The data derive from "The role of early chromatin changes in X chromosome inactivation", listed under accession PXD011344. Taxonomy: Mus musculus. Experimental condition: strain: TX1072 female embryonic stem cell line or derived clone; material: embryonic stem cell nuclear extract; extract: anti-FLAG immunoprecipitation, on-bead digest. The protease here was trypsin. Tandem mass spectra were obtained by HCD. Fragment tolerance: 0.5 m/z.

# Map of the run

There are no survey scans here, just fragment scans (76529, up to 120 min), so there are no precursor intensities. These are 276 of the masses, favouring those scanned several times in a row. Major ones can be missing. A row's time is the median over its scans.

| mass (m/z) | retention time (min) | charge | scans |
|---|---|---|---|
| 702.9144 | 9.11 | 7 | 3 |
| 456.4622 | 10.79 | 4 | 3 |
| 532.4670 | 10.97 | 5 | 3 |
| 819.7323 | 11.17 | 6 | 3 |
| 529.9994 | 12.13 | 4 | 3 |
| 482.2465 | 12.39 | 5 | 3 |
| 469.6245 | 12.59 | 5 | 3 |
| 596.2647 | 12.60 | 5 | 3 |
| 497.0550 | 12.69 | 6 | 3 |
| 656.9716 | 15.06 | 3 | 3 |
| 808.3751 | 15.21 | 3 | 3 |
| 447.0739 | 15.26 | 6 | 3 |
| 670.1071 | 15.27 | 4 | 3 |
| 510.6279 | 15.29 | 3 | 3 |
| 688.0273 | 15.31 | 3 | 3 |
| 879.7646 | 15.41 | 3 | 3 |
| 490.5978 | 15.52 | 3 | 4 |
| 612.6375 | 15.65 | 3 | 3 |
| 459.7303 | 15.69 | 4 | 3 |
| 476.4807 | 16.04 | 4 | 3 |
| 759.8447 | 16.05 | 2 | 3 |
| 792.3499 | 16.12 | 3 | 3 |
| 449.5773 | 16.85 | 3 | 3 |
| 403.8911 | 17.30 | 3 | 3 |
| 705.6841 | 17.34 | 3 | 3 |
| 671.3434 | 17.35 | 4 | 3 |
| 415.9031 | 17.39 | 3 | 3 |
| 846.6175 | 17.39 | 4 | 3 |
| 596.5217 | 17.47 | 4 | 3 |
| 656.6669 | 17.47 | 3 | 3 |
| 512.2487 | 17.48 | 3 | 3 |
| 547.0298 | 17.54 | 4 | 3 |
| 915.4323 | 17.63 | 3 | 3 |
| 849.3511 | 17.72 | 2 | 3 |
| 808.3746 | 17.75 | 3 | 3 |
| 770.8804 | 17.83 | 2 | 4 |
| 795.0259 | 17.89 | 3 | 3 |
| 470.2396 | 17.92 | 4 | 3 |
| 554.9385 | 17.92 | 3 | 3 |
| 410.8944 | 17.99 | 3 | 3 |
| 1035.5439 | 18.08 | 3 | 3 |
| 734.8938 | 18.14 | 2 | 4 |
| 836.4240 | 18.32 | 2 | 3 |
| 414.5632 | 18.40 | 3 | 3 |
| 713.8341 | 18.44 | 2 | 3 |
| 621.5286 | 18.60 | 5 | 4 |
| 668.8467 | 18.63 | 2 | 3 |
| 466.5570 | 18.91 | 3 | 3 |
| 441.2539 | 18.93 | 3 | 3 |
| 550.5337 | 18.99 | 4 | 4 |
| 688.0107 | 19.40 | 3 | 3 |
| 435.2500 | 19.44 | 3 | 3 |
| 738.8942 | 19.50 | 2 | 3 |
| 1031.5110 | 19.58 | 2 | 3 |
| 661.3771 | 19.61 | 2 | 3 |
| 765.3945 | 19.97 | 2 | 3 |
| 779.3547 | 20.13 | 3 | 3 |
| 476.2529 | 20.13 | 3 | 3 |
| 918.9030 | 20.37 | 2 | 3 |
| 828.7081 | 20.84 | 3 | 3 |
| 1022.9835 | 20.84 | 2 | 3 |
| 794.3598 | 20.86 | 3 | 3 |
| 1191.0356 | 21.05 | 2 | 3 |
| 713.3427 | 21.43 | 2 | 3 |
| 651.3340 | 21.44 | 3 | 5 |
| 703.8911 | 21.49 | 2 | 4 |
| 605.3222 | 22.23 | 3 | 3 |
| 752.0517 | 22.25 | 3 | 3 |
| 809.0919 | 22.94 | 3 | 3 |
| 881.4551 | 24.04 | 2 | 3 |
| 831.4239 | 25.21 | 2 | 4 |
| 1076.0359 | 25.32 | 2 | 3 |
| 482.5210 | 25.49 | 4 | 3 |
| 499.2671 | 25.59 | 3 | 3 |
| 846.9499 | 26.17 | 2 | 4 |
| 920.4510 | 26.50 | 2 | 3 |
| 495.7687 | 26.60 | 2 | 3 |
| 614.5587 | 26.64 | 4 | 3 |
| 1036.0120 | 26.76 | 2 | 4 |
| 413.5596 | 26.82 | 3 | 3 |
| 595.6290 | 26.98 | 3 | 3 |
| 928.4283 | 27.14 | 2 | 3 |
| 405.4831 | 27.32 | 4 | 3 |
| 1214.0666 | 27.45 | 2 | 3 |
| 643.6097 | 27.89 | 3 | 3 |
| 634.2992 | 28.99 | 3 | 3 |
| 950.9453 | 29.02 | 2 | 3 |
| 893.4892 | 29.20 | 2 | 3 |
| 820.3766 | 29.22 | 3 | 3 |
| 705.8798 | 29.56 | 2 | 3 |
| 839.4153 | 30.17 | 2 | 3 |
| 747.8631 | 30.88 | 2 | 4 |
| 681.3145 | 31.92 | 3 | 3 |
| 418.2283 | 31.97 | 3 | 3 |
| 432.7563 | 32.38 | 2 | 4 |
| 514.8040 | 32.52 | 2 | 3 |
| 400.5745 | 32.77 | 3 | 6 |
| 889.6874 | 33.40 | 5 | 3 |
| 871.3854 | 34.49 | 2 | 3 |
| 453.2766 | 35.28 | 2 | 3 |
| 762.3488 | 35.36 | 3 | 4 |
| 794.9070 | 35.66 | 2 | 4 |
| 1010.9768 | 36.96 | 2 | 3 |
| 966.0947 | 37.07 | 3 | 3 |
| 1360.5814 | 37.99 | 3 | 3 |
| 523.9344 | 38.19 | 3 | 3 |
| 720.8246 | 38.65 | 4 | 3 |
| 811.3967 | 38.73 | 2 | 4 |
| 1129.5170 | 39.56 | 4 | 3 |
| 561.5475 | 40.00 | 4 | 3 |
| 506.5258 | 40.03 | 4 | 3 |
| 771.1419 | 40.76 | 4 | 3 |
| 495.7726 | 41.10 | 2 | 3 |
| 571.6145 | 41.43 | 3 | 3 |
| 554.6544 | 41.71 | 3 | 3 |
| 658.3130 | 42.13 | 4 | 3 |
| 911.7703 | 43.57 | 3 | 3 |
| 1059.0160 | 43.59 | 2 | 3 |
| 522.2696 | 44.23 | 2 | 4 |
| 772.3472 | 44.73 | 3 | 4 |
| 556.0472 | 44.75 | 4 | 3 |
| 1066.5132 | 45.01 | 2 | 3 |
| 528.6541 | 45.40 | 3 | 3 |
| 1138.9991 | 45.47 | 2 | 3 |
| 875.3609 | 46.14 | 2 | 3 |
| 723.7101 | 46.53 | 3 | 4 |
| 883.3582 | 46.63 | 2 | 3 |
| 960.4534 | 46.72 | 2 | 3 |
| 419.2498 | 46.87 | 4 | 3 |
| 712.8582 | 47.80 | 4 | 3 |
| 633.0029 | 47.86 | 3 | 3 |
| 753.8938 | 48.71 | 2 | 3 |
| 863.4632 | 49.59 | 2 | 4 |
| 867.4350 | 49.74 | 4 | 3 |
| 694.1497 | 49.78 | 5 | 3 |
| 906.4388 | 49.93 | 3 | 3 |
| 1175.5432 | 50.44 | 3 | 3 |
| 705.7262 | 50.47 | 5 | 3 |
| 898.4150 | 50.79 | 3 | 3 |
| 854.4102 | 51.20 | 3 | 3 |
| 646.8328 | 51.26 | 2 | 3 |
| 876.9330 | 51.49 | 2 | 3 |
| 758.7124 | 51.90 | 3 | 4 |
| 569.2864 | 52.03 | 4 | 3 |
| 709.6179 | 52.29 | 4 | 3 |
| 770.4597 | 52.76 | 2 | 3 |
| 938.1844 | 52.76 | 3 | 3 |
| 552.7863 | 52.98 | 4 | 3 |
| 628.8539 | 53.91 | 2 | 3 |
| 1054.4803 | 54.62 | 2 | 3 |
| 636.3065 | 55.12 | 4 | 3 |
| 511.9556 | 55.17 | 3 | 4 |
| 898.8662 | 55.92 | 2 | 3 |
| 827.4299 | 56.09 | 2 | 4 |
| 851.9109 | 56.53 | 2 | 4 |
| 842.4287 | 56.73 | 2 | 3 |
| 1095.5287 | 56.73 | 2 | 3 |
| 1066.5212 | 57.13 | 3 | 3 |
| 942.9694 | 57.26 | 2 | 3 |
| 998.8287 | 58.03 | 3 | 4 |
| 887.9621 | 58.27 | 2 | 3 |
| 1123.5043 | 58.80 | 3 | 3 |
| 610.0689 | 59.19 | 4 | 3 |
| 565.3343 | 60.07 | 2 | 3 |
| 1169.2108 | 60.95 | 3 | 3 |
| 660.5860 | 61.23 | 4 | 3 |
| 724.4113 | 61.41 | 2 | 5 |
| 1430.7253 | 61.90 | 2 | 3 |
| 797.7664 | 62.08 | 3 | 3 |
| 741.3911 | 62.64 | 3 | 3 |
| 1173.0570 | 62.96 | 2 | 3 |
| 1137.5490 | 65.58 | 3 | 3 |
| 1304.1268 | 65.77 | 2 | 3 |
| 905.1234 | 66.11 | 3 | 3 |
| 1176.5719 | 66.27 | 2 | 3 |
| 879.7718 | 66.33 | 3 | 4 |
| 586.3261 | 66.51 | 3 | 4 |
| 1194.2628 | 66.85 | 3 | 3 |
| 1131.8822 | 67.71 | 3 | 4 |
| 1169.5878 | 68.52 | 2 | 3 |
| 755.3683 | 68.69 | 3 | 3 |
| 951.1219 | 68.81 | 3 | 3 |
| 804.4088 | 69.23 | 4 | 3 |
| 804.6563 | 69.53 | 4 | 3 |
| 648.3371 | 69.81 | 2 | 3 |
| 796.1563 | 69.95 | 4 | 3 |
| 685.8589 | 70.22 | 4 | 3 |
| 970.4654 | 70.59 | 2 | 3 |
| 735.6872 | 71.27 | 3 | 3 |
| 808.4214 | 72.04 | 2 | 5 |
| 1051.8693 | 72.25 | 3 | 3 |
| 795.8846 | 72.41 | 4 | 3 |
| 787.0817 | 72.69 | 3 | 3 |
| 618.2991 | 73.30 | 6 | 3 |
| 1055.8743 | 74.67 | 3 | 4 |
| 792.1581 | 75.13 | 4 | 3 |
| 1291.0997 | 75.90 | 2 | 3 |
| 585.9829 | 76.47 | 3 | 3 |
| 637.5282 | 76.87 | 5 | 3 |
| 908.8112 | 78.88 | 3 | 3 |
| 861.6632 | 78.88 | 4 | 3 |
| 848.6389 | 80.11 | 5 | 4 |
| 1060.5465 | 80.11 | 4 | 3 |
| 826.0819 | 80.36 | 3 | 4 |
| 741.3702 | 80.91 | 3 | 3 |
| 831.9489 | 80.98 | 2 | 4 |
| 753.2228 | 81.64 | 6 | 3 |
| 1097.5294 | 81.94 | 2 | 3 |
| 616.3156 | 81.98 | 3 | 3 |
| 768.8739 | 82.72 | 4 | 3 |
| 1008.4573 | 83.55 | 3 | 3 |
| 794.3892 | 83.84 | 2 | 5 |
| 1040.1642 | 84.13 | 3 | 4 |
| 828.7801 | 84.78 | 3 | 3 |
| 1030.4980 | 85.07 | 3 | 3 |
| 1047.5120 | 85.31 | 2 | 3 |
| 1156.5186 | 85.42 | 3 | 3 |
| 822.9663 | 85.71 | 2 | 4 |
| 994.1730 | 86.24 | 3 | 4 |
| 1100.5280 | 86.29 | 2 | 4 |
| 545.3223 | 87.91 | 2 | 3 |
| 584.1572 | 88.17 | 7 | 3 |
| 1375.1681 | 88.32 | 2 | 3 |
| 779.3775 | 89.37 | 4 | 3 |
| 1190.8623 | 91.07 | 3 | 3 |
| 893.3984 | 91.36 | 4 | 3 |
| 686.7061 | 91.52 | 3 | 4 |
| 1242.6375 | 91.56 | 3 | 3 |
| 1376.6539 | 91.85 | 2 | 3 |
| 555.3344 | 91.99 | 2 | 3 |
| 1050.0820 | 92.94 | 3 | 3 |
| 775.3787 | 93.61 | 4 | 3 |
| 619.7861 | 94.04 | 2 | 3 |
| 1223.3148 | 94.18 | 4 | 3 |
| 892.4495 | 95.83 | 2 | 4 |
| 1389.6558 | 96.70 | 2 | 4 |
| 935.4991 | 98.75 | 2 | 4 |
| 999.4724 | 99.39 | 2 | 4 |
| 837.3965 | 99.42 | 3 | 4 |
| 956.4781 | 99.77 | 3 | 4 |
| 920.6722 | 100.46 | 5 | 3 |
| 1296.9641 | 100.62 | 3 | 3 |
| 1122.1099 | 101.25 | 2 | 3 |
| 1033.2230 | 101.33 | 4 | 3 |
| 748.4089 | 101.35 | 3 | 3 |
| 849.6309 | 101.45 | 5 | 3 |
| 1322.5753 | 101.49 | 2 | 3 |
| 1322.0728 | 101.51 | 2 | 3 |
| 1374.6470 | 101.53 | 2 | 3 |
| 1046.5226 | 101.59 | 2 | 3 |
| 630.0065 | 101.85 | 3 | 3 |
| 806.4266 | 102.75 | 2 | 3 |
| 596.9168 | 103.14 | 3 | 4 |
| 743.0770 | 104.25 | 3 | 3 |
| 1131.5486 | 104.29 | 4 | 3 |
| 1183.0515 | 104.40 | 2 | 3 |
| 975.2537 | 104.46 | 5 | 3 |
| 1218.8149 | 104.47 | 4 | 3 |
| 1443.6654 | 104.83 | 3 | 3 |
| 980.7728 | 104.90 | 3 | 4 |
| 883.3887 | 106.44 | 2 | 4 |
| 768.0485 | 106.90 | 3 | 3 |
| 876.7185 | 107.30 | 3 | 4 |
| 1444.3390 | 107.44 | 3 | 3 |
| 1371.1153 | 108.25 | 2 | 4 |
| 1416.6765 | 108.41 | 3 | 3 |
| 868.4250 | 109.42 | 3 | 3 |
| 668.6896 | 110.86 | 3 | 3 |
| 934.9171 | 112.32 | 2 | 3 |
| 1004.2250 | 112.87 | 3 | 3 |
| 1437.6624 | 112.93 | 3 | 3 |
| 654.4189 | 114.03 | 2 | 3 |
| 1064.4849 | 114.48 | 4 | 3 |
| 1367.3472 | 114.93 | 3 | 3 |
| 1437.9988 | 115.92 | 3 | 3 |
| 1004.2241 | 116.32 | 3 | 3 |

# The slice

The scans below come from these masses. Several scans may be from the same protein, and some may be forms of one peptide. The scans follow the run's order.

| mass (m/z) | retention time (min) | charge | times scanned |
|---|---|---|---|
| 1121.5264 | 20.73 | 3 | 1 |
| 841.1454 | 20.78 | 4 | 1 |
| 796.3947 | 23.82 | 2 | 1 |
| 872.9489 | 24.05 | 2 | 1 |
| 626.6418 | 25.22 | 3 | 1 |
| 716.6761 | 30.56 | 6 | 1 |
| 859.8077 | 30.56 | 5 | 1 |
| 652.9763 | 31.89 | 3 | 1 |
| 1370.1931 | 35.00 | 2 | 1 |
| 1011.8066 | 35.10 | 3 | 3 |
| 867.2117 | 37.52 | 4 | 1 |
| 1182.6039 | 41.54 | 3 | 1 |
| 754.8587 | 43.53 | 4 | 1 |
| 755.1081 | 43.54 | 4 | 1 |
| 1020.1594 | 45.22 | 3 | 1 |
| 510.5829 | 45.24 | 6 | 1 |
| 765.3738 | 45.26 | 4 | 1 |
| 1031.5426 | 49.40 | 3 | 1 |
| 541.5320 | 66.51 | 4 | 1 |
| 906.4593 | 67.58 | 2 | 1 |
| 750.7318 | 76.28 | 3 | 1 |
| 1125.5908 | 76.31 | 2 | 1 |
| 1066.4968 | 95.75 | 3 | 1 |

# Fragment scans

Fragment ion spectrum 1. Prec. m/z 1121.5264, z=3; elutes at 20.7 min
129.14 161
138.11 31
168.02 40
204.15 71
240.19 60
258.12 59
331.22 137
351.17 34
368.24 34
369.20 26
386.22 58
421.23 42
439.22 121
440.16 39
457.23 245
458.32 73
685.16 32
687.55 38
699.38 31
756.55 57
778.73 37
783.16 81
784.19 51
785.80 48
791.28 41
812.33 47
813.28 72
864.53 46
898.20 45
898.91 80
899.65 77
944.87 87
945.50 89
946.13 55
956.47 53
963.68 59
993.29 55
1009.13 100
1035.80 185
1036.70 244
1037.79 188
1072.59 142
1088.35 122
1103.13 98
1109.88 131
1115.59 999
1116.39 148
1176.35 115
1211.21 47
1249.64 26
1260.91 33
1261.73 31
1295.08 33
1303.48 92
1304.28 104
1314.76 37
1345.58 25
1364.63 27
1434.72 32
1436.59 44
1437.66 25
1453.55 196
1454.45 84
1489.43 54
Fragment matches: prec-H2O³⁺ (1115.59) | b4 (457.23) | y30²⁺ (1453.55) | y32³⁺ or y22-H2O²⁺ (1035.80) | y1-H2O (129.14) | y3 (331.22) | y23²⁺ (1088.35) | b4-H2O (439.22) | b25-H2O²⁺ (1176.35) | y21²⁺ (1009.13) | y27²⁺ (1303.48) | y19²⁺ (944.87) | b4 iso1 (458.32) | b2-H2O (240.19) | b2 (258.12) | b3 (386.22) | b7 (756.55) | y8 (864.53) | b3-H2O (368.24) | b26²⁺ (1249.64) | b13 (1345.58)
Likeliest peptide: EQKAPCVSESQSAGAGPANAATQGKEGPYSEPSK via the M+1 peak
P(correct): 85%
Source protein: PALM2-AKAP2 fusion protein (Pakap, O54931)

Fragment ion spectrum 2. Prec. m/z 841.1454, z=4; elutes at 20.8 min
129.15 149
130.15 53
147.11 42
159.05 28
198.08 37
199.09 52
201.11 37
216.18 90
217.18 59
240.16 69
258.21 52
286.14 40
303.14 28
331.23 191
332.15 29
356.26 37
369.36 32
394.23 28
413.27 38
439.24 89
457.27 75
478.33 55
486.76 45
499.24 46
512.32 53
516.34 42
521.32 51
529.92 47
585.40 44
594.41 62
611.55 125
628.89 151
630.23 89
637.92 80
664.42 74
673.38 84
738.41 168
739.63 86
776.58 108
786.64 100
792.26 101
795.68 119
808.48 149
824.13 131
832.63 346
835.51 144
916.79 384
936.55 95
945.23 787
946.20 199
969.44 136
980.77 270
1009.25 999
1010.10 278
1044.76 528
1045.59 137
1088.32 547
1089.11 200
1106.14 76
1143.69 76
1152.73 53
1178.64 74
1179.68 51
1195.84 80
Fragment matches: y21²⁺ (1009.25) | y19²⁺ (945.23) | y23²⁺ (1088.32) | y22²⁺ (1044.76) | y18²⁺ (916.79) | y16²⁺ (832.63) | y20²⁺ (980.77) | y3 (331.23) | b7-H2O (738.41) | y1-H2O (129.15) | y18³⁺ (611.55) | y2-H2O (216.18) | b4-H2O (439.24) | b13²⁺ or y21³⁺ (673.38) | b12²⁺ (637.92) | y25²⁺ (1195.84) | b4 (457.27) | y11 (1178.64) | b2-H2O (240.16) | b11²⁺ (594.41) | b2 (258.21) | y11 iso1 (1179.68) | b9²⁺ (486.76) | y1 (147.11)
Likeliest peptide: EQKAPCVSESQSAGAGPANAATQGKEGPYSEPSK
P(correct): 90%
Source protein: PALM2-AKAP2 fusion protein (Pakap, O54931)

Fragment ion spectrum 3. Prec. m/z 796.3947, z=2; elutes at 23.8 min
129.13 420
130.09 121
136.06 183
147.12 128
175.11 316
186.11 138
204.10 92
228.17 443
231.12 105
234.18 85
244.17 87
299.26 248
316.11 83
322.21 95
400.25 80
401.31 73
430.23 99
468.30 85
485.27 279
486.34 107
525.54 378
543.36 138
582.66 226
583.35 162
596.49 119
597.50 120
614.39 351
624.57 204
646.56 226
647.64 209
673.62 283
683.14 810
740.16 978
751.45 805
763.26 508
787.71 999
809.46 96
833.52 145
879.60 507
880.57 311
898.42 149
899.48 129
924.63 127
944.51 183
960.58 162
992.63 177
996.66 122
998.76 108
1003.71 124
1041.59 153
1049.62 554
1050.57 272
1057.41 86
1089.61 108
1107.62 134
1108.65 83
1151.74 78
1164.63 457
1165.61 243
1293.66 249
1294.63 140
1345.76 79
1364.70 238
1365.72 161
Fragment matches: prec-H2O²⁺ (787.71) | y12²⁺ (740.16) | y11²⁺ (683.14) | y5 (751.45) | y8 (1049.62) | y6 (879.60) | y9 (1164.63) | b2 (228.17) | y8²⁺ (525.54) | y4 (614.39) | y1 (175.11) | y6 iso1 (880.57) | y3 (485.27) | y8 iso1 (1050.57) | y10 (1293.66) | b3 (299.26) | y9 iso1 (1165.61) | y11 (1364.70) | imm Y (136.06) | y7 (992.63) | b9-H2O (960.58) | y11 iso1 (1365.72) | y10 iso1 (1294.63) | b5 (543.36) | b10 (1107.62) | b10-H2O (1089.61) | y3 iso1 (486.34) | y2 (322.21) | y3-NH3 (468.30) | b10 iso1 (1108.65) | a4 (400.25)
Likeliest peptide: INAEDGLKHEYFR
P(correct): 99%
Source protein: Cyclin-dependent kinase 11B (Cdk11b, P24788)

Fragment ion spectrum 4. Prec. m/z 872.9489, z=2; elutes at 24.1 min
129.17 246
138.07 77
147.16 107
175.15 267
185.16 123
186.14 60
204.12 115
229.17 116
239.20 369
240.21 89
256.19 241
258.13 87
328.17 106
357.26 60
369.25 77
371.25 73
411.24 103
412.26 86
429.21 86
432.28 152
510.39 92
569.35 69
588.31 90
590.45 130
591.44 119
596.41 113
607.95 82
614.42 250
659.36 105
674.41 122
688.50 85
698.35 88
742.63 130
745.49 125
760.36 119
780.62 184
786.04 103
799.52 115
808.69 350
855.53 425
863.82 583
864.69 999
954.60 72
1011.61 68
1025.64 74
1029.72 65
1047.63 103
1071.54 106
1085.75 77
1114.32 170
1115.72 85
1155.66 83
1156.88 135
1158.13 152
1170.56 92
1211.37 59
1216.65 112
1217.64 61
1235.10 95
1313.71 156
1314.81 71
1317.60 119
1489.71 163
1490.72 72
Fragment matches: prec-H2O²⁺ (863.82) | b2-NH3 (239.20) | y1 (175.15) | b2 (256.19) | y12 (1489.71) | b11 (1313.71) | y3 (432.28) | y12²⁺ (745.49) | y5 (674.41) | b9 (1071.54) | y8 (1047.63) | b13²⁺ (786.04) | b6 (698.35) | y12 iso1 (1490.72) | b11 iso1 (1314.81) | b5 (569.35) | y8-H2O (1029.72)
Likeliest peptide: VRPSEEMIELEKER
P(correct): 90%
Source protein: PALM2-AKAP2 fusion protein (Pakap, O54931)

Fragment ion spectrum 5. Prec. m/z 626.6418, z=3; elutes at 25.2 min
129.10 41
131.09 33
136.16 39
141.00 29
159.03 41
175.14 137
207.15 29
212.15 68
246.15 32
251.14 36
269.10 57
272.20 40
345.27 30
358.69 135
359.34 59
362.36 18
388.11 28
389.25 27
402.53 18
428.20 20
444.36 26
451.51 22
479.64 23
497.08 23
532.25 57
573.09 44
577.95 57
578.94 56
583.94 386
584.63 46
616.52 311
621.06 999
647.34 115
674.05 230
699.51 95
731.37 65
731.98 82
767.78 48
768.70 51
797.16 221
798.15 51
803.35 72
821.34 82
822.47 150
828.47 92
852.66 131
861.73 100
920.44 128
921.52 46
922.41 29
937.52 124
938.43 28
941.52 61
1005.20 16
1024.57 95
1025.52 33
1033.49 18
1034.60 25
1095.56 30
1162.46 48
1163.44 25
Fragment matches: prec-H2O³⁺ (621.06) | y15³⁺ (583.94) | y11²⁺ (616.52) | y12²⁺ (674.05) | y14²⁺ (797.16) | y1 (175.14) | y6²⁺ or b6-H2O²⁺ (358.69) | b15²⁺ (852.66) | b8 (920.44) | b5 (647.34) | y6-NH3 (699.51) | y7-NH3 (828.47) | b7 (821.34) | b7-H2O (803.35) | y13²⁺ (731.37) | y8-NH3 (941.52) | b4 (532.25) | b2-NH3 (269.10) | b10 (1162.46) | b8 iso1 (921.52) | y2-NH3 (272.20) | y3 (388.11) | b10 iso1 (1163.44) | b9 (1033.49)
Likeliest peptide: ERMDDSSVLEATRVNR
P(correct): 99%
Source protein: a variant or close relative of PALM2-AKAP2 fusion protein (Pakap, O54931)

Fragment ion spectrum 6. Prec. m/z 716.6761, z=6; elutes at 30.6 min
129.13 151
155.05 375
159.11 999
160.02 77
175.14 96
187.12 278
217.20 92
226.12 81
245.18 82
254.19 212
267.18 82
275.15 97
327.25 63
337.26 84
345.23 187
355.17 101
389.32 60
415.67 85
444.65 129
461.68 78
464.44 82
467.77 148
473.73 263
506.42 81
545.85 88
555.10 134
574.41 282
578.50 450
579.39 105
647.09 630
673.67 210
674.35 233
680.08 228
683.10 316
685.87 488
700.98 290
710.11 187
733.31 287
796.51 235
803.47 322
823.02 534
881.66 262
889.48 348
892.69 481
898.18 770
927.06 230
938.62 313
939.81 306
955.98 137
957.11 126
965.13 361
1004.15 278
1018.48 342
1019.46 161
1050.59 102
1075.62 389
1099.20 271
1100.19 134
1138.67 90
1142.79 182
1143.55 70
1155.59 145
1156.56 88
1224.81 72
Fragment matches: a2 (159.11) | y24³⁺ (898.18) | y11²⁺ or b13²⁺ (647.09) | y10²⁺ (578.50) | y8 (889.48) | y9 (1018.48) | y17²⁺ (938.62) | y20³⁺ (733.31) | y5 (574.41) | b2 (187.12) | y20²⁺ (1099.20) | y16²⁺ (881.66) | y14²⁺ (796.51) | y25³⁺ (927.06) | y3 (345.23) | y21²⁺ (1142.79) | y9 iso1 (1019.46) | y10 (1155.59) | y26³⁺ (955.98) | y1 (175.14) | y10 iso1 (1156.56) | y3-H2O (327.25)
Likeliest peptide: SVPGVTSTPHSKDHSSPFYSPSHNGLLADHHESLDNDVAR
P(correct): 90%
Source protein: PALM2-AKAP2 fusion protein (Pakap, O54931)

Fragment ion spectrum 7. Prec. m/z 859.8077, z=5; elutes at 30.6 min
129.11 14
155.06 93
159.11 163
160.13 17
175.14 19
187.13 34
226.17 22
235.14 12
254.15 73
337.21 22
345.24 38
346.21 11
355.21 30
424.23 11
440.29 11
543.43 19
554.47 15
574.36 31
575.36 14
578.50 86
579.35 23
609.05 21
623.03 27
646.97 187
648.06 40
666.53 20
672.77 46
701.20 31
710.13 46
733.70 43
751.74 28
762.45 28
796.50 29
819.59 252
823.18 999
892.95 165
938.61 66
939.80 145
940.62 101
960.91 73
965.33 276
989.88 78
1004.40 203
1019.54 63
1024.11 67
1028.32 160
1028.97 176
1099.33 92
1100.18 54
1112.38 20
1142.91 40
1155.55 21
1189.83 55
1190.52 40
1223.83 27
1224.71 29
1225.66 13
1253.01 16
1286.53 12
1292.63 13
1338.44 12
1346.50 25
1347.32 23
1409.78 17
The same neutral mass as scan 6, in a different charge state and at about the same time. The peaks in common include scan 6's y1, y3, y5, y10, y10²⁺, y14²⁺, y17²⁺ and y20²⁺.
Fragment matches: y11²⁺ (646.97) | a2 (159.11) | b27³⁺ (939.80) | y20²⁺ (1099.33) | y10²⁺ (578.50) | y17²⁺ (938.61) | y32³⁺ (1189.83) | y3 (345.24) | b2 (187.13) | y5 (574.36) | y14²⁺ (796.50) | y10 (1155.55) | y1 (175.14) | y5 iso1 (575.36) | y11 (1292.63) | b5 (440.29)
Likeliest peptide: SVPGVTSTPHSKDHSSPFYSPSHNGLLADHHESLDNDVAR
P(correct): 90%
Source protein: PALM2-AKAP2 fusion protein (Pakap, O54931)

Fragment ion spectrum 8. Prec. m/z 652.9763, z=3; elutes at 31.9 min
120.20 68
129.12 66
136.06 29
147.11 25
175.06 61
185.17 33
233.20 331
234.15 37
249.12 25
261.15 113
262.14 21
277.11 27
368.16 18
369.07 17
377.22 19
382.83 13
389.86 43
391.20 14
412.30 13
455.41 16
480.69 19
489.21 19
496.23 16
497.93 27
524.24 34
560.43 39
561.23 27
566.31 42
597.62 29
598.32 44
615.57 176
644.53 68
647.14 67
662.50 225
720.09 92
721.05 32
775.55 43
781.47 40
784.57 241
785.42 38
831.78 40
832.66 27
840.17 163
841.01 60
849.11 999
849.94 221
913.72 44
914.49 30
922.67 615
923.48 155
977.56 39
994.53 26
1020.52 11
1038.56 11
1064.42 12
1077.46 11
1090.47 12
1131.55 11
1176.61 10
Fragment matches: y13²⁺ (849.11) | y14²⁺ (922.67) | a2 (233.20) | y12²⁺ (784.57) | y10²⁺ (662.50) | y14³⁺ (615.57) | y13-H2O²⁺ or y13-NH3²⁺ (840.17) | b2 (261.15) | y11²⁺ (720.09) | imm F (120.20) | prec-H2O³⁺ (647.14) | y1 (175.06) | y6 (781.47) | y4 (524.24) | y8 (1038.56)
Likeliest peptide: LFEEDEREKEQFCVR
P(correct): 99%
Source protein: PALM2-AKAP2 fusion protein (Pakap, O54931)

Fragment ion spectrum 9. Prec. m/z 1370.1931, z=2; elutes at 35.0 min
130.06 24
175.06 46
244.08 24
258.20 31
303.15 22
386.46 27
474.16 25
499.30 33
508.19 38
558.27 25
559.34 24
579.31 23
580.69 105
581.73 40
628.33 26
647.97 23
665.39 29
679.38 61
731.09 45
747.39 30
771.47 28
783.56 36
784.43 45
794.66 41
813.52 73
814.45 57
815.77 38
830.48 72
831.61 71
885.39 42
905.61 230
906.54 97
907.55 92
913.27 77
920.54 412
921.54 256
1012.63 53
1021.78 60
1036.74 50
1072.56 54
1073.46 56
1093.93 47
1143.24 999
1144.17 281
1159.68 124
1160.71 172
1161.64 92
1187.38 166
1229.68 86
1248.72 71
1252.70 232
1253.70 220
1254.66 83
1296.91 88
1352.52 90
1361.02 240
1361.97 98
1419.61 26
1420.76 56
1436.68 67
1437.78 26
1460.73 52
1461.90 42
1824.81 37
Fragment matches: prec-H2O²⁺ (1361.02) | b10 (1160.71) | y21²⁺ (1187.38) | b10 iso1 (1161.64) | b23²⁺ (1296.91) | y11-NH3 (1248.72) | y6 (679.38) | b7-H2O (784.43) | b8-H2O (885.39) | y7 (794.66) | a5 (508.19) | b6 (665.39) | y1-NH3 (130.06) | y2 (303.15)
Likeliest peptide: HLDGIEHTKEDVVTEQIDFSAARK via the M+1 peak
P(correct): 80%
Source protein: PALM2-AKAP2 fusion protein (Pakap, O54931), if the peptide is right

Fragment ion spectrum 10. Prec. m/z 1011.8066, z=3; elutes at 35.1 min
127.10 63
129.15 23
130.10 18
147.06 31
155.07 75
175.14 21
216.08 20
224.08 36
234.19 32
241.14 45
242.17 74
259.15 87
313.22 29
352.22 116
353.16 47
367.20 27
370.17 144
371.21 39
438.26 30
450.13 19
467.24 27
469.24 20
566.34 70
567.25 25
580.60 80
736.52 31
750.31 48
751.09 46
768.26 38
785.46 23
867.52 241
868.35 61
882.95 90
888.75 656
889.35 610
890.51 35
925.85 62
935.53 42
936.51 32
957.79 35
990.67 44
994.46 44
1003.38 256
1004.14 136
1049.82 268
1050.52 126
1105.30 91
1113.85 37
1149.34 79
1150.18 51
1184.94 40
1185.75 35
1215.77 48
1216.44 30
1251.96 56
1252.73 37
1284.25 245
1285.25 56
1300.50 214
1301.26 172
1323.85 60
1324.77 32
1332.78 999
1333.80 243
Fragment matches: y25²⁺ (1332.78) | y25³⁺ (888.75) | y19²⁺ (1049.82) | y24²⁺ (1284.25) | y8-NH3 (867.52) | b4 (370.17) | b4-H2O (352.22) | y20-H2O²⁺ (1105.30) | b2 (155.07) | b3 (242.17) | a2 (127.10) | y8-NH3 iso1 (868.35) | b10 (935.53) | b4 iso1 (371.21) | b3-H2O (224.08) | b10 iso1 (936.51) | y2 (234.19) | y1 (147.06) | b8 (736.52) | b5 (467.24) | y1-H2O (129.15)
Likeliest peptide: GPSQPPTAAQPSGPVN[Deamidated]M[Oxidation]EETRPEGGYFSK
P(correct): 25%
Not ruled out: GPSQPPTAAQ[Deamidated]PSGPVNM[Oxidation]EETRPEGGYFSK [5%]
The peaks do not settle the modification site.
Source protein: PALM2-AKAP2 fusion protein (Pakap, O54931), if the peptide is right

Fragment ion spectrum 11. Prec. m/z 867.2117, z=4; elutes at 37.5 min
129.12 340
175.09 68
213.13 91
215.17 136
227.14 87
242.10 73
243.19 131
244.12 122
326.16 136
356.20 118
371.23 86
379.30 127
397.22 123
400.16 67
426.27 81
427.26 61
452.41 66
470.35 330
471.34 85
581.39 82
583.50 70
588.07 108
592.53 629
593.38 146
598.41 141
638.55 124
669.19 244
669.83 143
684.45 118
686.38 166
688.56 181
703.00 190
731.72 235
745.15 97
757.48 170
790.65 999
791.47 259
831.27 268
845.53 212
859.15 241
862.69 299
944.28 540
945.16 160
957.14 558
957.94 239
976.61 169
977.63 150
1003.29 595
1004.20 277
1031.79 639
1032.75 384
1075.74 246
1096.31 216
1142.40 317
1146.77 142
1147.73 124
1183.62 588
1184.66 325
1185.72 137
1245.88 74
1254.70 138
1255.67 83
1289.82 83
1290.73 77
Fragment matches: y15²⁺ (790.65) | y20²⁺ (1031.79) | y11²⁺ (592.53) | y19²⁺ (1003.29) | y11 (1183.62) | y28³⁺ (957.14) | b18²⁺ (944.28) | y1-H2O (129.12) | b4 (470.35) | y11 iso1 (1184.66) | b22²⁺ (1142.40) | prec-H2O⁴⁺ (862.69) | b14²⁺ (731.72) | y21²⁺ (1096.31) | y16-H2O²⁺ (845.53) | b13²⁺ (703.00) | y7 (757.48) | b9 (976.61) | y6 (686.38) | y22²⁺ (1146.77) | b5 (598.41) | y12 (1254.70) | a2 (215.17) | b2 (243.19) | y7²⁺ (379.30) | b12²⁺ (638.55) | y13²⁺ (684.45) | b11²⁺ (588.07) | b3 (371.23) | b4 iso1 (471.34) | y12 iso1 (1255.67) | y24²⁺ (1245.88) | y11-H2O²⁺ (583.50) | y3 (400.16) | b4-H2O (452.41)
Likeliest peptide: IEKVKPPPSPTTEGPSLQPDLAPEEAAGTQRPK
P(correct): 99%
Source protein: PALM2-AKAP2 fusion protein (Pakap, O54931)

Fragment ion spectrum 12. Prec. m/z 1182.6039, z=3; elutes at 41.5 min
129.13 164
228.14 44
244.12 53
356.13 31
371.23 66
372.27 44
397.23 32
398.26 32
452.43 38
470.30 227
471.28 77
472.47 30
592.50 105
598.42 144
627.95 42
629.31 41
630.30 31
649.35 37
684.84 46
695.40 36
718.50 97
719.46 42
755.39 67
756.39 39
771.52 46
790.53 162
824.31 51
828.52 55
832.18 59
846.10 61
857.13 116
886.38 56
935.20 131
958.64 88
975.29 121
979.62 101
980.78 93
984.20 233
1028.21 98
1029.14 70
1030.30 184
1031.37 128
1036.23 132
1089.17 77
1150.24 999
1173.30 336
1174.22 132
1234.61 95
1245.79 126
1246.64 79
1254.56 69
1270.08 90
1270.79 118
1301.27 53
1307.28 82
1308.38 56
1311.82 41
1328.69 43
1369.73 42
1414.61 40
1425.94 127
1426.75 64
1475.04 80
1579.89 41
Against scan 11, this peptide measures about 79.97 Da heavier. The peaks in common include scan 11's b3, b4, b5, y11²⁺, y15²⁺ and y24²⁺. Shifted by that mass, divided by the ion's charge: scan 11's b18²⁺ to 984.20.
Fragment matches: prec-H3PO4³⁺ (1150.24) | b22-H2O²⁺ (1173.30) | b18²⁺ (984.20) | b4 (470.30) | y1-H2O (129.13) | y15²⁺ (790.53) | b5 (598.42) | b18-H3PO4²⁺ (935.20) | y28-H3PO4²⁺ or y27²⁺ (1425.94) | y24²⁺ (1245.79) | b18-H2O²⁺ (975.29) | y11²⁺ (592.50) | b9-H3PO4 (958.64) | y28²⁺ (1475.04) | b4 iso1 (471.28) | b3 (371.23) | y8 (828.52) | y2 (244.12) | y26-H3PO4²⁺ (1328.69) | y15 (1579.89) | b4-H2O (452.43) | b6 (695.40)
Likeliest peptide: IEKVKPPPS[Phospho]PTTEGPSLQPDLAPEEAAGTQRPK
P(correct): 90%
Source protein: PALM2-AKAP2 fusion protein (Pakap, O54931)

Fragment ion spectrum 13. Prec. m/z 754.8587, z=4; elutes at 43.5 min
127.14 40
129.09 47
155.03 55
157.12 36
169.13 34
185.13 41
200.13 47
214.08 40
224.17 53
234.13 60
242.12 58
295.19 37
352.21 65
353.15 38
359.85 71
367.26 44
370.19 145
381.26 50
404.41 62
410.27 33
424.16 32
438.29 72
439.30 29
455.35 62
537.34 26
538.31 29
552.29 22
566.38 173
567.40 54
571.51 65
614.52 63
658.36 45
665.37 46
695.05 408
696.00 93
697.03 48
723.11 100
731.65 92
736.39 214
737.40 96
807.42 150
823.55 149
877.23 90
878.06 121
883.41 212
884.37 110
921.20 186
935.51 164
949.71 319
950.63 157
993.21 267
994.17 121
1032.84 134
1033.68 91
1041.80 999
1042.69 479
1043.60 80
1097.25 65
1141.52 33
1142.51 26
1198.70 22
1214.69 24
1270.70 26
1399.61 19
Fragment matches: y19²⁺ (1041.80) | y19³⁺ (695.05) | y17²⁺ (949.71) | y18²⁺ (993.21) | b8 (736.39) | y25³⁺ (883.41) | y16²⁺ (921.20) | b10 (935.51) | b9 (807.42) | b4 (370.19) | b8 iso1 (737.40) | y20-H2O³⁺ or y20-NH3³⁺ (731.65) | y25-H2O³⁺ (877.23) | b4-H2O (352.21) | y10²⁺ (571.51) | y2 (234.13) | b3 (242.12) | b2 (155.03) | b3-H2O (224.17) | y3 (381.26) | y1-H2O (129.09) | b7 (665.37) | y6 (658.36) | a3 (214.08) | a2 (127.14) | y11 (1270.70) | y12 (1399.61)
Likeliest peptide: GPSQPPTAAQPSGPVNMEETRPEGGYFSK
P(correct): 99%
Source protein: PALM2-AKAP2 fusion protein (Pakap, O54931)

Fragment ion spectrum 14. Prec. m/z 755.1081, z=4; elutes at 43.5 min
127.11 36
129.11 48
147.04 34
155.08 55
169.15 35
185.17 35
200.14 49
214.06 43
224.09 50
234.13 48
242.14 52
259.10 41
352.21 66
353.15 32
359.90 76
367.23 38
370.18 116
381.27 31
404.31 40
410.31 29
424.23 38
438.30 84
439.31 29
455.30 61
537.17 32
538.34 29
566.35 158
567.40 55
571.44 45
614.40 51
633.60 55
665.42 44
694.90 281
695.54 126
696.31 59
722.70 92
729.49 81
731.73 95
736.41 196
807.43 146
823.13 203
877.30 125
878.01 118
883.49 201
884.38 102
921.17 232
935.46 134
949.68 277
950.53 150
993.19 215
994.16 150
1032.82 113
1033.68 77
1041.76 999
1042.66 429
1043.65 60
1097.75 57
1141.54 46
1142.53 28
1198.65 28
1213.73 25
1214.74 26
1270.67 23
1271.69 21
Fragment matches: y19²⁺ (1041.76) | y19³⁺ (694.90) | y17²⁺ (949.68) | y16²⁺ (921.17) | y18²⁺ (993.19) | y14²⁺ (823.13) | y25³⁺ (883.49) | b8 (736.41) | b9 (807.43) | b10 (935.46) | b4 (370.18) | b4-H2O (352.21) | b2 (155.08) | b3 (242.14) | b3-H2O (224.09) | y2 (234.13) | y1-H2O (129.11) | y10 (1141.54) | y10²⁺ (571.44) | b7 (665.42) | a3 (214.06) | a2 (127.11) | y1 (147.04) | y3 (381.27) | y10 iso1 (1142.53) | y11 (1270.67) | y11 iso1 (1271.69)
Likeliest peptide: GPSQPPTAAQPSGPVNMEETRPEGGYFSK via the M+1 peak
P(correct): 90%
Source protein: PALM2-AKAP2 fusion protein (Pakap, O54931)

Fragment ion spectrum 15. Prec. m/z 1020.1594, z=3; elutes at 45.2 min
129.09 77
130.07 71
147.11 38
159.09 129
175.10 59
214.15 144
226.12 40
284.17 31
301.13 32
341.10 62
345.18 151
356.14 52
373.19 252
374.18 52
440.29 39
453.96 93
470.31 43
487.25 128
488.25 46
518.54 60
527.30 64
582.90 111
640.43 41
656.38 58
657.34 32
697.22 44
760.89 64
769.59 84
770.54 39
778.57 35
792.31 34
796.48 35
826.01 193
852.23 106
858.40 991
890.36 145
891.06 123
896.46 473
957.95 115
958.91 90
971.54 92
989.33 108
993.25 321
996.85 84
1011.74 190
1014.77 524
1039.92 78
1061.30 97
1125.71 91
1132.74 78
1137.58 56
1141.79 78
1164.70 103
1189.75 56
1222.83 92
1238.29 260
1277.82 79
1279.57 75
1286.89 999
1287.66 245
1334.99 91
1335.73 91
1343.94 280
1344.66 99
Fragment matches: y21²⁺ (1286.89) | y21³⁺ (858.40) | y22³⁺ (896.46) | y22²⁺ (1343.94) | y20²⁺ (1238.29) | b2 (373.19) | a2 (345.18) | imm W (159.09) | b3 (487.25) | y9²⁺ (582.90) | y9 (1164.70) | y17²⁺ (1061.30) | y7²⁺ (453.96) | b23³⁺ (971.54) | y18²⁺ (1125.71) | y16²⁺ (996.85) | y6 (769.59) | y21-H2O²⁺ (1277.82) | y1-H2O (129.09) | y10 (1279.57) | y4 (527.30) | y8²⁺ (518.54) | y5 (656.38) | y19²⁺ (1189.75) | b2 iso1 (374.18) | b3 iso1 (488.25) | y10²⁺ (640.43) | y6 iso1 (770.54) | y3 (440.29) | y1 (147.11) | b6-NH3 (792.31) | y5 iso1 (657.34)
Likeliest peptide: WWNPPQEKTIEEQLDEEHLESHRK
P(correct): 99%
Source protein: PALM2-AKAP2 fusion protein (Pakap, O54931)

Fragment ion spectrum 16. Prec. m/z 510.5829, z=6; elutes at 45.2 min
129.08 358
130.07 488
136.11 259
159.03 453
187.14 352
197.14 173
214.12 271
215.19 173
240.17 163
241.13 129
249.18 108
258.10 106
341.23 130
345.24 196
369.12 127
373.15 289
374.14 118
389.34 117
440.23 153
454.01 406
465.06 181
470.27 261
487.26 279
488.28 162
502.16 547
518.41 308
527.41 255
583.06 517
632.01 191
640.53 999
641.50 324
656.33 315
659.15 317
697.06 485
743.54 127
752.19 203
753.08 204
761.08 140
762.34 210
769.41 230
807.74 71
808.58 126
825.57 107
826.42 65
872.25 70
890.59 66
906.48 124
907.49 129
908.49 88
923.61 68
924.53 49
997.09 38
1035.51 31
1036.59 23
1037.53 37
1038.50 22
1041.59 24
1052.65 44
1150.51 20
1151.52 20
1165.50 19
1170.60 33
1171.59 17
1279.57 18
Same neutral mass as scan 15, in a different charge state and at about the same time. Shared peaks include that scan's y5, y6, y7²⁺, y8²⁺, y9²⁺, y10, y10²⁺ and y16²⁺.
Fragment matches: y10²⁺ (640.53) | y9²⁺ (583.06) | y1-NH3 (130.07) | y11²⁺ (697.06) | imm W (159.03) | y7²⁺ (454.01) | y1-H2O (129.08) | b2²⁺ (187.14) | y5 (656.33) | y8²⁺ (518.41) | b2 (373.15) | b3 (487.26) | y4 (527.41) | y6 (769.41) | a2 (345.24) | y3 (440.23) | y12²⁺ or b12-H2O²⁺ (761.08) | b5²⁺ (341.23) | y7 (906.48) | y13²⁺ (825.57) | y16²⁺ (997.09) | y8 (1035.51) | y8 iso1 (1036.59) | b9-NH3 (1150.51) | y10 (1279.57)
Likeliest peptide: WWNPPQEKTIEEQLDEEHLESHRK
P(correct): 99%
Source protein: PALM2-AKAP2 fusion protein (Pakap, O54931)

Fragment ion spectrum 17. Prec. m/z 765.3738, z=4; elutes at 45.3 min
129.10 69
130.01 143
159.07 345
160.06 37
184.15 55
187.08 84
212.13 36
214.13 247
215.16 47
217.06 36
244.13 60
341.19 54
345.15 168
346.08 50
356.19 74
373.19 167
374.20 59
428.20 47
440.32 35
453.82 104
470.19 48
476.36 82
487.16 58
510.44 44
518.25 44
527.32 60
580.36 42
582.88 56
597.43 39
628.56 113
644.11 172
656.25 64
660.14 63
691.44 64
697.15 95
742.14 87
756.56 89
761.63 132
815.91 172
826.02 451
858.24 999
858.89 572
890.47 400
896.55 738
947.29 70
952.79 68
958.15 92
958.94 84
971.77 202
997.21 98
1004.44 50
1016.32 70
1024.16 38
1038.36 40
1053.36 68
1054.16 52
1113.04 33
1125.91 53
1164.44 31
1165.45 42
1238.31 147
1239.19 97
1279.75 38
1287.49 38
Same neutral mass as scan 15, in a different charge state and at about the same time. The peaks in common include that scan's y8²⁺, y9, y9²⁺, y10, y16²⁺, y20²⁺, y21³⁺ and y22³⁺.
Fragment matches: y21³⁺ (858.24) | y22³⁺ (896.55) | imm W (159.07) | b23³⁺ (971.77) | a2 (345.15) | b2 (373.19) | y20²⁺ (1238.31) | y1-NH3 (130.01) | y7²⁺ (453.82) | y16²⁺ (997.21) | y11²⁺ (697.15) | y23³⁺ (958.15) | b2²⁺ (187.08) | y1-H2O (129.10) | y5 (656.25) | y4 (527.32) | b2 iso1 (374.20) | b3 (487.16) | y9²⁺ (582.88) | b3-NH3 (470.19) | y8²⁺ (518.25) | y10 (1279.75) | y3 (440.32) | y9 (1164.44)
Likeliest peptide: WWNPPQEKTIEEQLDEEHLESHRK
P(correct): 99%
Source protein: PALM2-AKAP2 fusion protein (Pakap, O54931)

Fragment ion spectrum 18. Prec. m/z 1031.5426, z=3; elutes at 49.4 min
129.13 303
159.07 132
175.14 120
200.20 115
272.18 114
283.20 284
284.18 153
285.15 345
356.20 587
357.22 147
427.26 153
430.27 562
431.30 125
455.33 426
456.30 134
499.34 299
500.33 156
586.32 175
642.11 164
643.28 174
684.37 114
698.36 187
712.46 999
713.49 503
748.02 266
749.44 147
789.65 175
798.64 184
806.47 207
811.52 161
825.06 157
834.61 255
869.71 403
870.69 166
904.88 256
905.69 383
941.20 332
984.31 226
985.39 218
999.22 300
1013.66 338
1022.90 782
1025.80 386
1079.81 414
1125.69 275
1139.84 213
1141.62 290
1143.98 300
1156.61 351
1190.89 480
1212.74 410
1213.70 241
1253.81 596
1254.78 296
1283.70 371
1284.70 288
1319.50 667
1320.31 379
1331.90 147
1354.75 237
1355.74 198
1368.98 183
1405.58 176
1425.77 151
Fragment matches: y6 (712.46) | y26²⁺ (1319.50) | y25²⁺ (1253.81) | b4 (356.20) | y3 (430.27) | y6 iso1 (713.49) | b25²⁺ (1190.89) | b5 (455.33) | y22²⁺ (1079.81) | y11 (1212.74) | b18²⁺ (869.71) | y18²⁺ (905.69) | y12 (1283.70) | b3 (285.15) | a2 or y1-H2O (129.13) | y23²⁺ (1143.98) | y12 iso1 (1284.70) | y10 (1125.69) | b15²⁺ (748.02) | b19²⁺ (904.88) | y11 iso1 (1213.70) | y13 (1354.75) | b21²⁺ (984.31) | b8 (806.47) | y13 iso1 (1355.74) | b14²⁺ (698.36) | b16²⁺ (798.64) | y27²⁺ (1368.98) | b16-H2O²⁺ (789.65) | b6 (586.32) | b7 (643.28) | b13²⁺ (642.11) | y7 (811.52) | b17-H2O²⁺ (825.06) | a5 (427.26) | y14 (1425.77) | b28²⁺ (1331.90) | b4 iso1 (357.22) | b5 iso1 (456.30) | imm W (159.07) | y3 iso1 (431.30)
Likeliest peptide: GVQAVMGYKPGHGLVTAAAASAENVPGKPWK via the M+1 peak
P(correct): 95%
Source protein: Large subunit GTPase 1 homolog (Lsg1, Q3UM18)

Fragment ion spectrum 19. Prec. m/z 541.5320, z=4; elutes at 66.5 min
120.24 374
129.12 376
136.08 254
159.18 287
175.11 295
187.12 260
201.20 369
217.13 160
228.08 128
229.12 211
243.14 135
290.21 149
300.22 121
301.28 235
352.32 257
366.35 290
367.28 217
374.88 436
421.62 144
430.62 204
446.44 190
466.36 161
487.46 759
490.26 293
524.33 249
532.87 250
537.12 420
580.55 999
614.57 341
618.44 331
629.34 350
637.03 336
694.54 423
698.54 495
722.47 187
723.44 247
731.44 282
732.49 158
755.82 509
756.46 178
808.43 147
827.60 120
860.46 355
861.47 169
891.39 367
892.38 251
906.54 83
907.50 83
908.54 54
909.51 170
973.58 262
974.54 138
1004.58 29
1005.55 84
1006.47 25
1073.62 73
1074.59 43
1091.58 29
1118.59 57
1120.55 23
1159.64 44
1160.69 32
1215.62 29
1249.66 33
Fragment matches: y10²⁺ (580.55) | y8²⁺ (487.46) | y12²⁺ (694.54) | imm F (120.24) | b7 (891.39) | y7 (860.46) | b5 (629.34) | y11²⁺ (637.03) | y5 (618.44) | y1 (175.11) | y4 (490.26) | y6²⁺ (366.35) | y6 (731.44) | y8 (973.58) | a2 (187.12) | b3 (352.32) | imm Y (136.08) | b7 iso1 (892.38) | b7²⁺ (446.44) | y7 iso1 (861.47) | b4 (466.36) | y6 iso1 (732.49) | y2 (290.21) | y8 iso1 (974.54) | y15²⁺ (906.54) | b9-H2O (1073.62) | y10 (1159.64) | b9-H2O iso1 (1074.59) | y10 iso1 (1160.69) | b9 (1091.58) | b8 (1004.58)
Likeliest peptide: TLHNYFDLSVIELKAEDR
P(correct): 99%
Source protein: Cell division control protein 45 homolog (Cdc45, Q9Z1X9)

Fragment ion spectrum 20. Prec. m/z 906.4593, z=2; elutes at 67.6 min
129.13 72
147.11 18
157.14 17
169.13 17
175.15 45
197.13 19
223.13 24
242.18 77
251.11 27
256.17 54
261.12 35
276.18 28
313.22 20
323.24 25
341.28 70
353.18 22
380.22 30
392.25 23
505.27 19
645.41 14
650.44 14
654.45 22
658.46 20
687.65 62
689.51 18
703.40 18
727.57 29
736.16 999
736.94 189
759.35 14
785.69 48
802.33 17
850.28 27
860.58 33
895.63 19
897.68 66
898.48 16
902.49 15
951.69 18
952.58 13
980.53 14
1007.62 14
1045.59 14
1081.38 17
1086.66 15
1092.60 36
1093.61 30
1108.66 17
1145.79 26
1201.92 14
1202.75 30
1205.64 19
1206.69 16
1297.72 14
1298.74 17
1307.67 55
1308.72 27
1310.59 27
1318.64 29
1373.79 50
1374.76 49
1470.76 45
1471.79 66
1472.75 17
Fragment matches: prec-H2O²⁺ (897.68) | b12 (1307.67) | y2 (261.12) | b8 (860.58) | b7-H2O (727.57) | a2 (276.18) | b12 iso1 (1308.72) | y3 (392.25) | b12²⁺ (654.45)
Likeliest peptide: RFGALLSDQGFDLMNK
P(correct): 90%
Source protein: Cyclin-dependent kinase 11B (Cdk11b, P24788)

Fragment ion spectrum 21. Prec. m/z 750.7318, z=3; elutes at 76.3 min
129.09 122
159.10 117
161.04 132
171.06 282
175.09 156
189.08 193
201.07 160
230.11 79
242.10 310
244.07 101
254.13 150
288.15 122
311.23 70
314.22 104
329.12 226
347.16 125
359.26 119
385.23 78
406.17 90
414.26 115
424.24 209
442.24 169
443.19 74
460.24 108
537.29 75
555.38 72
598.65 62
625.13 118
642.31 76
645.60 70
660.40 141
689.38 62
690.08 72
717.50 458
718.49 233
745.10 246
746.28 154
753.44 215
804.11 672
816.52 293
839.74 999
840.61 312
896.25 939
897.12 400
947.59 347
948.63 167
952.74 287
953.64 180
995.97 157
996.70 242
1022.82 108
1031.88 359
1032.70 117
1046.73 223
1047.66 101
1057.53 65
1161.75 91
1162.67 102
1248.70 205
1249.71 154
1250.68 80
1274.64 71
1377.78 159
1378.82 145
Fragment matches: y15²⁺ (839.74) | y16²⁺ (896.25) | y14²⁺ (804.11) | y6 (717.50) | y19²⁺ (1031.88) | y8 (947.59) | b3-H2O (242.10) | y7 (816.52) | y17²⁺ (952.74) | b2-H2O (171.06) | y6 iso1 (718.49) | b4-H2O (329.12) | y9 (1046.73) | y13²⁺ (753.44) | y11 (1248.70) | b2 (189.08) | b5-H2O (442.24) | y8 iso1 (948.63) | y12 (1377.78) | y18²⁺ (995.97) | y1 (175.09) | y11 iso1 (1249.71) | y12 iso1 (1378.82) | y5 (660.40) | a2 (161.04) | b4 (347.16) | y2 (288.15) | y6²⁺ (359.26) | y11²⁺ (625.13) | b5 (460.24) | y9 iso1 (1047.66) | y10 (1161.75) | y5-H2O (642.31) | b6-H2O (555.38) | y12²⁺ (689.38)
Likeliest peptide: STASLLATQESDVMVGPFKLR
P(correct): 99%
Source protein: PALM2-AKAP2 fusion protein (Pakap, O54931)

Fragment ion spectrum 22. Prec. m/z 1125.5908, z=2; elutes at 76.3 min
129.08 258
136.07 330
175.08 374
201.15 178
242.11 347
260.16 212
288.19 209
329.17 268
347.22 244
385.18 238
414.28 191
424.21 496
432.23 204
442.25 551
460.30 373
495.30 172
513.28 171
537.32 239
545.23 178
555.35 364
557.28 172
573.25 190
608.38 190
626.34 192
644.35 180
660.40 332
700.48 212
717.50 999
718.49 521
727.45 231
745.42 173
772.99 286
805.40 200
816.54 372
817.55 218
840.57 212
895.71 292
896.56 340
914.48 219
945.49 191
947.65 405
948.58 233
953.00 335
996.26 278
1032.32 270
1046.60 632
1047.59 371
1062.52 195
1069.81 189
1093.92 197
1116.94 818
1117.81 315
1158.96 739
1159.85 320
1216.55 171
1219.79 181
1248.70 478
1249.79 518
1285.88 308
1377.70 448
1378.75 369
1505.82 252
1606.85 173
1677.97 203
The same neutral mass as scan 21, in a different charge state and at about the same time. Recurring here: that scan's y6, y7, y8, y9, y11, y12, y17²⁺ and y18²⁺.
Fragment matches: y6 (717.50) | prec-H2O²⁺ (1116.94) | y9 (1046.60) | b5-H2O (442.25) | y6 iso1 (718.49) | y11 (1248.70) | y12 (1377.70) | y8 (947.65) | y1 (175.08) | b5 (460.30) | y7 (816.54) | y9 iso1 (1047.59) | y12 iso1 (1378.75) | b6-H2O (555.35) | b3-H2O (242.11) | y17²⁺ (953.00) | y5 (660.40) | y18²⁺ (996.26) | b4-H2O (329.17) | y13 (1505.82) | b4 (347.22) | y8 iso1 (948.58) | b8-H2O (727.45) | y7 iso1 (817.55) | y6-NH3 (700.48) | b3 (260.16) | y2 (288.19) | a5 (432.23) | y15 (1677.97) | b7-H2O (626.34) | b6 (573.25) | b7 (644.35) | b8 (745.42) | y14 (1606.85)
Likeliest peptide: STASLLATQESDVMVGPFKLR
P(correct): 99%
Source protein: PALM2-AKAP2 fusion protein (Pakap, O54931)

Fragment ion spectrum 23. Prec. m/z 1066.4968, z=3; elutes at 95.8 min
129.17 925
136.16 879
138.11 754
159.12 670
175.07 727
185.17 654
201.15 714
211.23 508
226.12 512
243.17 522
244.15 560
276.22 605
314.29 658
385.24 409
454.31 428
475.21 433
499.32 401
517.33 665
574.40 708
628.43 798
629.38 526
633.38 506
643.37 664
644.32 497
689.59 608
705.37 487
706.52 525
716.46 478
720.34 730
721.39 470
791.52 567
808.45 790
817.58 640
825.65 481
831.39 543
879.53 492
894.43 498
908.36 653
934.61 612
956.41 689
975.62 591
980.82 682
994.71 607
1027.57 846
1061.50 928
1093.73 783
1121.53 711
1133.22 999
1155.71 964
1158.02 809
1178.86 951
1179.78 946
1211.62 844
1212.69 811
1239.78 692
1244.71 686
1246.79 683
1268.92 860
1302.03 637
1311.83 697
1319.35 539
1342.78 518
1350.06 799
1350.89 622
Fragment matches: -
Likeliest peptide: unknown

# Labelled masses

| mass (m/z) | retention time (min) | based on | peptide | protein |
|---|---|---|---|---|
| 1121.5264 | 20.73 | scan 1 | EQKAPCVSESQSAGAGPANAATQGKEGPYSEPSK via the M+1 peak | Pakap |
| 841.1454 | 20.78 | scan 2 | EQKAPCVSESQSAGAGPANAATQGKEGPYSEPSK | Pakap |
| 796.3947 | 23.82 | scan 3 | INAEDGLKHEYFR | Cdk11b |
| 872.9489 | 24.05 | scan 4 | VRPSEEMIELEKER | Pakap |
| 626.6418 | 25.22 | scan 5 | ERMDDSSVLEATRVNR | a variant or close relative of Pakap |
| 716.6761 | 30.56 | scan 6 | SVPGVTSTPHSKDHSSPFYSPSHNGLLADHHESLDNDVAR | Pakap |
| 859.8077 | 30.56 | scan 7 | SVPGVTSTPHSKDHSSPFYSPSHNGLLADHHESLDNDVAR | Pakap |
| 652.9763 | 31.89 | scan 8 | LFEEDEREKEQFCVR | Pakap |
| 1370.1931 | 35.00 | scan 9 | HLDGIEHTKEDVVTEQIDFSAARK via the M+1 peak (uncertain) | Pakap, if the peptide is right |
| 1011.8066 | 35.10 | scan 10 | GPSQPPTAAQPSGPVN[Deamidated]M[Oxidation]EETRPEGGYFSK (only a guess) | Pakap, if the peptide is right |
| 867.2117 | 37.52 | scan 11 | IEKVKPPPSPTTEGPSLQPDLAPEEAAGTQRPK | Pakap |
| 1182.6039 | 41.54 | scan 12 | IEKVKPPPS[Phospho]PTTEGPSLQPDLAPEEAAGTQRPK | Pakap |
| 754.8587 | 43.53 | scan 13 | GPSQPPTAAQPSGPVNMEETRPEGGYFSK | Pakap |
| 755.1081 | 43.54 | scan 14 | GPSQPPTAAQPSGPVNMEETRPEGGYFSK via the M+1 peak | Pakap |
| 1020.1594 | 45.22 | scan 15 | WWNPPQEKTIEEQLDEEHLESHRK | Pakap |
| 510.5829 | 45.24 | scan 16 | WWNPPQEKTIEEQLDEEHLESHRK | Pakap |
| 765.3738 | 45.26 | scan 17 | WWNPPQEKTIEEQLDEEHLESHRK | Pakap |
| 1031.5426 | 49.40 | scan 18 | GVQAVMGYKPGHGLVTAAAASAENVPGKPWK via the M+1 peak | Lsg1 |
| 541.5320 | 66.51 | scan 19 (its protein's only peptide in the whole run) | TLHNYFDLSVIELKAEDR | Cdc45 (rests on one peptide) |
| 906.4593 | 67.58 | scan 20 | RFGALLSDQGFDLMNK | Cdk11b |
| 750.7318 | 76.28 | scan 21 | STASLLATQESDVMVGPFKLR | Pakap |
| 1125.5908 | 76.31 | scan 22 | STASLLATQESDVMVGPFKLR | Pakap |
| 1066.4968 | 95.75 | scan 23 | unlabelled | - |

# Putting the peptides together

- Scans 1, 2, 4, 5, 6, 7, 8, 11, 12, 13, 14, 15, 16, 17, 21 and 22: 9 peptides of PALM2-AKAP2 fusion protein (Pakap, O54931) or of its close relatives. Scans 9 and 10 may belong here too.
- Scans 3 and 20: 2 peptides of Cyclin-dependent kinase 11B (Cdk11b, P24788). These scans cover residues 676-691 and 701-713 of its 784 residues.